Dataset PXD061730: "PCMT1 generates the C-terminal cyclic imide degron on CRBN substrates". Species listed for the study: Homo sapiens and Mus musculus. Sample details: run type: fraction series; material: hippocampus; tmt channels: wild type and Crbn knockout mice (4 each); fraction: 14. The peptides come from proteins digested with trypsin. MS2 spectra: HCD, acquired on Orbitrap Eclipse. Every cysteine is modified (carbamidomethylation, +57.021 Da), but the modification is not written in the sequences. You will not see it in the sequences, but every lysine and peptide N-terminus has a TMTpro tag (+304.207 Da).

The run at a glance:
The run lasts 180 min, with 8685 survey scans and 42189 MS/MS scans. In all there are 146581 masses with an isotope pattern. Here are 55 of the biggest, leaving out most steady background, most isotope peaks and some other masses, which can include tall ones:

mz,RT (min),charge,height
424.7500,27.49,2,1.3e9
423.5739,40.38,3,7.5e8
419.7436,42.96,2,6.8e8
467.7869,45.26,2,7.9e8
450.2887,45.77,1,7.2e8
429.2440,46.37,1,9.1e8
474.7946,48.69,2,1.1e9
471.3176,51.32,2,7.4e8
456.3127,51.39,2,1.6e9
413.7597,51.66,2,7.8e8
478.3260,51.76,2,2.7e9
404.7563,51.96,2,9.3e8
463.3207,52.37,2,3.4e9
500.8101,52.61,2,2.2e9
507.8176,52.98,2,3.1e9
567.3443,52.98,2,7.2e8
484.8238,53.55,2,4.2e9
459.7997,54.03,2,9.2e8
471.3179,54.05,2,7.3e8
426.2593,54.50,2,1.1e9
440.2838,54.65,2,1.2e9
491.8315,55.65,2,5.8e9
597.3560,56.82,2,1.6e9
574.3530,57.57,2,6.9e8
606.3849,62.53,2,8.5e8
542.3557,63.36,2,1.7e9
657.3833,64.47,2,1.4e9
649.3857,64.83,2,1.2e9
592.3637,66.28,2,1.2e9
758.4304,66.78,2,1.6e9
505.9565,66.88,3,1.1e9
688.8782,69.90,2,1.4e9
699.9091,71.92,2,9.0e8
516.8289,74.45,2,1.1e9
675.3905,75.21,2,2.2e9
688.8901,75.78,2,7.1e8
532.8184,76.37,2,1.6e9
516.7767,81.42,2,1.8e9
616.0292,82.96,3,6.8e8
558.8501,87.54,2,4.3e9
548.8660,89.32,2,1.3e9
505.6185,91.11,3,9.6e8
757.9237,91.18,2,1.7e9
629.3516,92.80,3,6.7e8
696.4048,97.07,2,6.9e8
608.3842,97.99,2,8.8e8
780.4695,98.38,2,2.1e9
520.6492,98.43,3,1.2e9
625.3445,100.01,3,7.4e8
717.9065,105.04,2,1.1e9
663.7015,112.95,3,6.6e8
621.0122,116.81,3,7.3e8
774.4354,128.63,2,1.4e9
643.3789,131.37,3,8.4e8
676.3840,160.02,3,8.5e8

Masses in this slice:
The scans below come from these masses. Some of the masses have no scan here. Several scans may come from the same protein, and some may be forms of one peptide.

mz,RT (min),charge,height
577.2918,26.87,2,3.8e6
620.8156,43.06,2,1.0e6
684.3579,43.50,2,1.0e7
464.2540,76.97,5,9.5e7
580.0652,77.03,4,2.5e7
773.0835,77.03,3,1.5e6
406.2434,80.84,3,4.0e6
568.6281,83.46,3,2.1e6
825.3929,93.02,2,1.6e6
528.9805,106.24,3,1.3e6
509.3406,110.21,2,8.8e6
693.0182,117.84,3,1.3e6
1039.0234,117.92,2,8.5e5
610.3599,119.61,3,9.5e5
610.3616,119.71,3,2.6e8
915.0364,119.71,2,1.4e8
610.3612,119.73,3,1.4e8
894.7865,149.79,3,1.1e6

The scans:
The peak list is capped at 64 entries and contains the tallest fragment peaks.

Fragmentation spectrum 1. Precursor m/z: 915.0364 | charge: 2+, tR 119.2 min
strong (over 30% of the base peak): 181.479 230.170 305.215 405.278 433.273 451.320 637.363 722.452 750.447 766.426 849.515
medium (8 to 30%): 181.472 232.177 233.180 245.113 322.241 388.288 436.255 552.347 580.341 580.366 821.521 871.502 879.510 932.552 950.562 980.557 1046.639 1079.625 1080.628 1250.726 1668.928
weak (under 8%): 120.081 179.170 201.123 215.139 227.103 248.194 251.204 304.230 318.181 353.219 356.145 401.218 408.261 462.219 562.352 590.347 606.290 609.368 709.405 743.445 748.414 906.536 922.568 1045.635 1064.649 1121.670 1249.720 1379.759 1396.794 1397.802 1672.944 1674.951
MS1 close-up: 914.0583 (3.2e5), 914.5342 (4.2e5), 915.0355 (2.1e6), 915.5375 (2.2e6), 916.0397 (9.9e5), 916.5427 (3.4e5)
Assignments: 451.320 = y1, 580.366 = y2, 709.405 = y3, 766.426 = y4, 879.510 = y5, 980.557 = y6, 1079.625 = y7, 1396.794 = y10, 433.273 = b1, 580.341 = b2, 637.363 = b3, 750.447 = b4, 849.515 = b5, 950.562 = b6, 1249.720 = b9, 562.352 = y2-H2O, 748.414 = y4-H2O, 932.552 = b6-H2O, 1045.635 = b7-H2O, 405.278 = a1, 552.347 = a2, 609.368 = a3, 722.452 = a4, 821.521 = a5, 922.568 = a6, 201.123 = VT internal, 215.139 = TI internal, 318.181 = FGI internal, 120.081 = imm F, 305.215 = tag ion
Candidates:
1) QFGIVTIGEEK [confident, 99%]
Protein: Neuronal membrane glycoprotein M6-a (Gpm6a, P35802)

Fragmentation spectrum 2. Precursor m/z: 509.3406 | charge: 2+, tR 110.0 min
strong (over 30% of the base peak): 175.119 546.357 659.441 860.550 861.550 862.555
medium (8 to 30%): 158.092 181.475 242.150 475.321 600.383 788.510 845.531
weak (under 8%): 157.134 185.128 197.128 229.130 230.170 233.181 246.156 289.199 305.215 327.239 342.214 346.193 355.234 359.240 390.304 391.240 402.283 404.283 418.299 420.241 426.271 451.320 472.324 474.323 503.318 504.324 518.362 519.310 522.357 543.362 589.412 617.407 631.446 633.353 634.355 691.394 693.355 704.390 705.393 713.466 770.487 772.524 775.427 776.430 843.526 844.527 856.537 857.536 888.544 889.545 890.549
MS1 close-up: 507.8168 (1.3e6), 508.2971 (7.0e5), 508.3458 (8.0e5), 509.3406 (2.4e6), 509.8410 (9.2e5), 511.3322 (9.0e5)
Assignments: 175.119 = y1, 246.156 = y2, 359.240 = y3, 472.324 = y4, 543.362 = y5, 600.383 = y6, 418.299 = b1, 475.321 = b2, 546.357 = b3, 659.441 = b4, 772.524 = b5, 158.092 = y1-NH3, 229.130 = y2-NH3, 342.214 = y3-NH3, 390.304 = a1, 518.362 = a3, 631.446 = a4, 242.150 = GAL internal, 355.234 = GALL internal, 305.215 = tag ion
Candidates:
1) LGALLAR [confident, 98%]
Protein: V-set and immunoglobulin domain-containing protein 10 (Vsig10, D3YX43) (or a close relative)

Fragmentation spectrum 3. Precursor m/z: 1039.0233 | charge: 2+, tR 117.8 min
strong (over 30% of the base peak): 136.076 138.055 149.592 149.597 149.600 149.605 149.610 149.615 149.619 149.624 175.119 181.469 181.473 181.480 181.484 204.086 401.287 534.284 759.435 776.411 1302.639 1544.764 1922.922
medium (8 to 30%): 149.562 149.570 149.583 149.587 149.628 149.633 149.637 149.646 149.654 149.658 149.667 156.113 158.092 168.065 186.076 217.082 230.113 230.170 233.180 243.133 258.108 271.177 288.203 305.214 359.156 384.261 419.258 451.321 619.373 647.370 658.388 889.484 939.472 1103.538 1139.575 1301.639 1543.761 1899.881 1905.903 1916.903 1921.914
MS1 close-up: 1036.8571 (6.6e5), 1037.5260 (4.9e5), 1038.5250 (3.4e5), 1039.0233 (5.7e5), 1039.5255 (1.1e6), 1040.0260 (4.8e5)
Assignments: 175.119 = y1, 288.203 = y2, 401.287 = y3, 658.388 = y5, 759.435 = y6, 1301.639 = y10, 1543.761 = y12, 419.258 = b1, 534.284 = b2, 647.370 = b3, 776.411 = b4, 939.472 = b5, 158.092 = y1-NH3, 271.177 = y2-NH3, 384.261 = y3-NH3, 619.373 = a3, 359.156 = ETQ internal, 136.076 = imm Y, 305.214 = tag ion
Candidates:
1) NDIEYYSETQELLR [confident, 99%]
Protein: Ubiquitin carboxyl-terminal hydrolase CYLD (Cyld, Q80TQ2)

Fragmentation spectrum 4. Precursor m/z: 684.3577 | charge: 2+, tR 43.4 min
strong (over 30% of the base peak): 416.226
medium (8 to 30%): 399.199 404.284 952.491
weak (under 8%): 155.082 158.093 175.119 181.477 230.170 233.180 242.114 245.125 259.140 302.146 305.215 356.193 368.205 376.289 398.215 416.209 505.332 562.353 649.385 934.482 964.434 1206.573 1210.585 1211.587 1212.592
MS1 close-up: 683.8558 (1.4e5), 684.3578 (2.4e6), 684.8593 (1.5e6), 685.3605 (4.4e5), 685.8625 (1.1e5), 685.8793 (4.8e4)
Assignments: 175.119 = y1, 416.226 = y4, 964.434 = y10, 404.284 = b1, 505.332 = b2, 562.353 = b3, 649.385 = b4, 952.491 = b7, 158.093 = y1-NH3, 245.125 = y2-NH3, 302.146 = y3-NH3, 398.215 = y4-H2O, 399.199 = y4-NH3, 934.482 = b7-H2O, 376.289 = a1, 155.082 = PG internal, 242.114 = PGS internal, 305.215 = tag ion
Candidates:
1) VTGSTSDPGSR [confident, 99%]
Protein: Ubiquitin carboxyl-terminal hydrolase CYLD (Cyld, Q80TQ2)

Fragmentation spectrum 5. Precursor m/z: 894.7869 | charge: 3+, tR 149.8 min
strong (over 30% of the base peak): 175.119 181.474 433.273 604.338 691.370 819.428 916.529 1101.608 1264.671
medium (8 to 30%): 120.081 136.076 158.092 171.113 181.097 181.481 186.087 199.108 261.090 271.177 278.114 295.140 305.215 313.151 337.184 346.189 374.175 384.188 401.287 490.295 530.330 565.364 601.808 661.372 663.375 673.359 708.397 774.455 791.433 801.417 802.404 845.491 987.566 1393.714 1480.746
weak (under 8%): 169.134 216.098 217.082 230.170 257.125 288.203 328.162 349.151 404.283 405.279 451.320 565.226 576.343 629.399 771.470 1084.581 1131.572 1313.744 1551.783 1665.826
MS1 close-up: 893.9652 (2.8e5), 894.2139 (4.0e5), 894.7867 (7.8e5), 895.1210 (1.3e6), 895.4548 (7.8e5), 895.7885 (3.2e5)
Assignments: 175.119 = y1, 288.203 = y2, 401.287 = y3, 530.330 = y4, 661.372 = y5, 774.455 = y6, 845.491 = y7, 916.529 = y8, 987.566 = y9, 1101.608 = y10, 1264.671 = y11, 1393.714 = y12, 1480.746 = y13, 1551.783 = y14, 1665.826 = y15, 433.273 = b1, 490.295 = b2, 604.338 = b3, 691.370 = b4, 819.428 = b5, 1131.572 = b8, 158.092 = y1-NH3, 271.177 = y2-NH3, 1084.581 = y10-NH3, 673.359 = b4-H2O, 801.417 = b5-H2O, 802.404 = b5-NH3, 405.279 = a1, 576.343 = a3, 663.375 = a4, 791.433 = a5, 171.113 = PT-CO internal, 181.097 = PT-H2O internal, 186.087 = NA internal, 199.108 = PT internal, 216.098 = SQ internal, 217.082 = SE internal, 257.125 = NAA internal, 261.090 = ME internal, 278.114 = YN internal, 295.140 = SQP-H2O internal, 313.151 = SQP internal, 328.162 = NAAA internal, 349.151 = YNA internal, 374.175 = LME internal, 384.188 = PTNA internal, 136.076 = imm Y, 305.215 = tag ion
Candidates:
1) QGNSQPTNASEYNAAALMELLR [confident, 99%]
Protein: Angiomotin (Amot, Q8VHG2)

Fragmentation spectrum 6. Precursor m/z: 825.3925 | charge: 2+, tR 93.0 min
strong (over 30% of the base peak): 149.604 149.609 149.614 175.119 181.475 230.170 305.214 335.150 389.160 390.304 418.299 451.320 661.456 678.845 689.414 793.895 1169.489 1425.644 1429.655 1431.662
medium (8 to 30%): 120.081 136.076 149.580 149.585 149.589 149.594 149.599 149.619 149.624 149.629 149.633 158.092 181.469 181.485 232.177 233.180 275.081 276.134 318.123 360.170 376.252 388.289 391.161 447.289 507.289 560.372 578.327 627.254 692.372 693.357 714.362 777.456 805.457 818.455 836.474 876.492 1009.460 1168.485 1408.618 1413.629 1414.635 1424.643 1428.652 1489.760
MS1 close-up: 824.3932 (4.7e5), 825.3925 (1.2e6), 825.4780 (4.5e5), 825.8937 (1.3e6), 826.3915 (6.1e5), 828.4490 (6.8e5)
Assignments: 175.119 = y1, 335.150 = y2, 627.254 = y4, 418.299 = b1, 578.327 = b2, 692.372 = b4, 805.457 = b5, 876.492 = b6, 158.092 = y1-NH3, 318.123 = y2-NH3, 1168.485 = y10-CH4SO, 390.304 = a1, 777.456 = a5, 136.076 = imm Y, 305.214 = tag ion
Candidates:
1) ICGGLAM(+15.99)YECR [confident, 99%]
Protein: Ubiquitin carboxyl-terminal hydrolase CYLD (Cyld, Q80TQ2)

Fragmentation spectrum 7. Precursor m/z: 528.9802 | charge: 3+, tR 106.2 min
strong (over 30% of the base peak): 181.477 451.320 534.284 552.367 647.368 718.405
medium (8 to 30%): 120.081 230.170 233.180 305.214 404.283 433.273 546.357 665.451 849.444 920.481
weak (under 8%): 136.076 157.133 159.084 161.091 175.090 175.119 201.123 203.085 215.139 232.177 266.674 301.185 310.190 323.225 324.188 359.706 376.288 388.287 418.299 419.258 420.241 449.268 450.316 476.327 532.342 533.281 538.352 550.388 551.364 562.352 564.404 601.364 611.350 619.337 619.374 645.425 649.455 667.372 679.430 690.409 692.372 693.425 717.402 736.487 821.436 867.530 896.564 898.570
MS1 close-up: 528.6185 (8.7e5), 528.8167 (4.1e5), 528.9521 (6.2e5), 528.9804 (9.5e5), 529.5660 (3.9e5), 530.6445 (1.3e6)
Assignments: 451.320 = y1, 552.367 = y2, 665.451 = y3, 736.487 = y4, 867.530 = y5, 419.258 = b1, 534.284 = b2, 647.368 = b3, 718.405 = b4, 849.444 = b5, 920.481 = b6, 619.374 = a3, 690.409 = a4, 175.090 = AM-CO internal, 203.085 = AM internal, 215.139 = IT internal, 305.214 = tag ion
Candidates:
1) NDIAMAITK [confident, 99%]
Protein: Nuclear transcription factor Y subunit gamma (Nfyc, P70353)

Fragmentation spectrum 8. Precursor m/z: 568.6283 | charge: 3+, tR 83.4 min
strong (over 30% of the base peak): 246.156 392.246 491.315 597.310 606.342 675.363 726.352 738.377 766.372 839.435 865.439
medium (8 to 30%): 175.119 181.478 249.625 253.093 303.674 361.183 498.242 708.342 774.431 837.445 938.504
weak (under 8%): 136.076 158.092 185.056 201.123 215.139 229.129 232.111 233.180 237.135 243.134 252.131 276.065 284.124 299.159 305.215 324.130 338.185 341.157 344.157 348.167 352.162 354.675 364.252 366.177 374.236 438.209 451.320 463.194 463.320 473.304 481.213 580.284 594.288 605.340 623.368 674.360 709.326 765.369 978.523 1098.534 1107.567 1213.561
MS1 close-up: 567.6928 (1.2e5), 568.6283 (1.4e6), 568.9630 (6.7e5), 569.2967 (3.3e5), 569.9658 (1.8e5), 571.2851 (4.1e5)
Assignments: 175.119 = y1, 246.156 = y2, 361.183 = y3, 498.242 = y4, 249.625 = y4++, 597.310 = y5, 299.159 = y5++, 726.352 = y6, 839.435 = y7, 938.504 = y8, 1098.534 = y9, 1213.561 = y10, 392.246 = b1, 491.315 = b2, 606.342 = b3, 766.372 = b4, 865.439 = b5, 978.523 = b6, 1107.567 = b7, 158.092 = y1-NH3, 229.129 = y2-NH3, 344.157 = y3-NH3, 481.213 = y4-NH3, 580.284 = y5-NH3, 708.342 = y6-H2O, 709.326 = y6-NH3, 354.675 = y6-H2O++, 473.304 = b2-H2O, 364.252 = a1, 463.320 = a2, 738.377 = a4, 837.445 = a5, 215.139 = IE-CO internal, 237.135 = VH internal, 243.134 = IE internal, 253.093 = HD internal, 276.065 = DC internal, 324.130 = HDA internal, 348.167 = EVH-H2O internal, 352.162 = VHD internal, 366.177 = EVH internal, 305.215 = tag ion
Candidates:
1) SVDCVIEVHDAR [confident, 99%]
Protein: Mitochondrial ribosome-associated GTPase 1 (Mtg1, Q8R2R6)

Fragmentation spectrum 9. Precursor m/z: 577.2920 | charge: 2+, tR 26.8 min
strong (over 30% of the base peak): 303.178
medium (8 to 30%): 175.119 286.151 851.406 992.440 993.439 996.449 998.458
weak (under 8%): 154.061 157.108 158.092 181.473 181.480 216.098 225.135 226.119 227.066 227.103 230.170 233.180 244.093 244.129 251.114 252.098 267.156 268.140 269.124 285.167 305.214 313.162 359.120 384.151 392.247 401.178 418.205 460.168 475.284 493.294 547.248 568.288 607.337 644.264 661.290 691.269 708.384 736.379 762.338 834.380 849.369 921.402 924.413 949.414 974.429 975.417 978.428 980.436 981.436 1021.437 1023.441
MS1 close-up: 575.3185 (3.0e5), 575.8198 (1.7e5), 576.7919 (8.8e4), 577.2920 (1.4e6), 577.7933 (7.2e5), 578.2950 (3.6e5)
Assignments: 175.119 = y1, 303.178 = y2, 418.205 = y3, 547.248 = y4, 661.290 = y5, 762.338 = y6, 392.247 = b1, 493.294 = b2, 607.337 = b3, 736.379 = b4, 851.406 = b5, 157.108 = y1-H2O, 158.092 = y1-NH3, 285.167 = y2-H2O, 286.151 = y2-NH3, 401.178 = y3-NH3, 644.264 = y5-NH3, 475.284 = b2-H2O, 834.380 = b5-NH3, 708.384 = a4, 568.288 = prec-H2O++, 216.098 = TN internal, 244.093 = NE internal, 359.120 = NED internal, 460.168 = TNED internal, 305.214 = tag ion
Candidates:
1) STNEDQR [confident, 99%]
Protein: Angiomotin (Amot, Q8VHG2)

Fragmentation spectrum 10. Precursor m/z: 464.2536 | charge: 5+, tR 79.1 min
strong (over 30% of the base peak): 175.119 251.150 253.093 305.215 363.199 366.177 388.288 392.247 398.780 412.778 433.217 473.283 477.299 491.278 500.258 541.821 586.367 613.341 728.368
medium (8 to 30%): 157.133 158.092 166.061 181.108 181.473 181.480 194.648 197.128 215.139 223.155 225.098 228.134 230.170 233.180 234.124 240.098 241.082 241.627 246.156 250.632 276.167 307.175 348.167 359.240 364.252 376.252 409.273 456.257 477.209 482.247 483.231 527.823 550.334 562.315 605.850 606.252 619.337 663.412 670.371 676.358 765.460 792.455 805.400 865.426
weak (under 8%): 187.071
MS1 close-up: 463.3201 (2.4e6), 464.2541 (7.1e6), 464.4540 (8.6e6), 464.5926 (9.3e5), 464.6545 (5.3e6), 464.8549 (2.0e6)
Assignments: 175.119 = y1, 276.167 = y2, 363.199 = y3, 500.258 = y4, 250.632 = y4++, 613.341 = y5, 307.175 = y5++, 728.368 = y6, 865.426 = y7, 433.217 = y7++, 392.247 = b1, 412.778 = b2++, 477.299 = b3++, 541.821 = b4++, 605.850 = b5++, 670.371 = b6++, 158.092 = y1-NH3, 482.247 = y4-H2O, 483.231 = y4-NH3, 241.627 = y4-H2O++, 364.252 = a1, 223.155 = LH-CO internal, 225.098 = HS internal, 251.150 = LH internal, 253.093 = HD internal, 366.177 = LHD internal, 305.215 = tag ion
Candidates:
1) SKEEQELHDIHSTR [confident, 99%]
Protein: Neuronal membrane glycoprotein M6-a (Gpm6a, P35802)

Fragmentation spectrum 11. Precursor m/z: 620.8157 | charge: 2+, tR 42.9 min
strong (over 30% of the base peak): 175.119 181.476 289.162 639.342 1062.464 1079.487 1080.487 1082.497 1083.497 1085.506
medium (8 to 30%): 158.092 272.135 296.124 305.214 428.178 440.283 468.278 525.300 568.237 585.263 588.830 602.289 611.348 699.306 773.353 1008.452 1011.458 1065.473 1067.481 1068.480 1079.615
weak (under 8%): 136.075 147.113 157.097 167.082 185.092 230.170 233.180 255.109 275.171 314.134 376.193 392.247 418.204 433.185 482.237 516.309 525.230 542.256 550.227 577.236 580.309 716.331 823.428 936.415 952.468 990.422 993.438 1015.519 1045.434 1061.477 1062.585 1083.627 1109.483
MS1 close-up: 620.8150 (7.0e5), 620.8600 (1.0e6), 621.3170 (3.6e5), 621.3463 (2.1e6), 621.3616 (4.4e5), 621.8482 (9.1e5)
Assignments: 175.119 = y1, 289.162 = y2, 418.204 = y3, 602.289 = y5, 716.331 = y6, 773.353 = y7, 468.278 = b1, 525.300 = b2, 639.342 = b3, 823.428 = b5, 952.468 = b6, 158.092 = y1-NH3, 272.135 = y2-NH3, 585.263 = y5-NH3, 699.306 = y6-NH3, 440.283 = a1, 611.348 = a3, 296.124 = PSE-H2O internal, 314.134 = PSE internal, 428.178 = NPSE internal, 136.075 = imm Y, 305.214 = tag ion
Candidates:
1) YGNPSENR [confident, 99%]
Protein: Angiomotin (Amot, Q8VHG2)

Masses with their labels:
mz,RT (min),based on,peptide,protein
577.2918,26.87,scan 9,STNEDQR,Amot
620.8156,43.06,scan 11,YGNPSENR,Amot
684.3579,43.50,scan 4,VTGSTSDPGSR,Cyld
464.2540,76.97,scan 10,SKEEQELHDIHSTR,Gpm6a
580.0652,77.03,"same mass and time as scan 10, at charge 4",SKEEQELHDIHSTR,Gpm6a
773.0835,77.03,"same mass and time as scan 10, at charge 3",SKEEQELHDIHSTR,Gpm6a
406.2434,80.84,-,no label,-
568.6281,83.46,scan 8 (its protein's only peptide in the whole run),SVDCVIEVHDAR,Mtg1 (rests on one peptide)
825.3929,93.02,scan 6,ICGGLAM(+15.99)YECR,Cyld
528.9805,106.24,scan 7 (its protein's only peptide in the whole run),NDIAMAITK,Nfyc (rests on one peptide)
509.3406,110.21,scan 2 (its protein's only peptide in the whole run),LGALLAR,Vsig10 (or a close relative) (rests on one peptide)
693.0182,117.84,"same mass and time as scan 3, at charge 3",NDIEYYSETQELLR,Cyld
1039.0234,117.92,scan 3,NDIEYYSETQELLR,Cyld
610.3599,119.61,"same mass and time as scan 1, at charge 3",QFGIVTIGEEK,Gpm6a
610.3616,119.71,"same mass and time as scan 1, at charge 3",QFGIVTIGEEK,Gpm6a
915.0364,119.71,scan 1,QFGIVTIGEEK,Gpm6a
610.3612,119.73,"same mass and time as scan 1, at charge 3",QFGIVTIGEEK,Gpm6a
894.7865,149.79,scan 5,QGNSQPTNASEYNAAALMELLR,Amot

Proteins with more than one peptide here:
- Scans 1 and 10: 2 peptides of Neuronal membrane glycoprotein M6-a (Gpm6a, P35802). These scans cover residues 179-189 and 256-269 of its 278 residues.
- Scans 3, 4 and 6: 3 peptides of Ubiquitin carboxyl-terminal hydrolase CYLD (Cyld, Q80TQ2). These scans cover residues 336-346, 624-637 and 786-796 of its 952 residues.
- Scans 5, 9 and 11: 3 peptides of Angiomotin (Amot, Q8VHG2). These scans cover residues 25-32, 542-548 and 623-644 of its 1126 residues.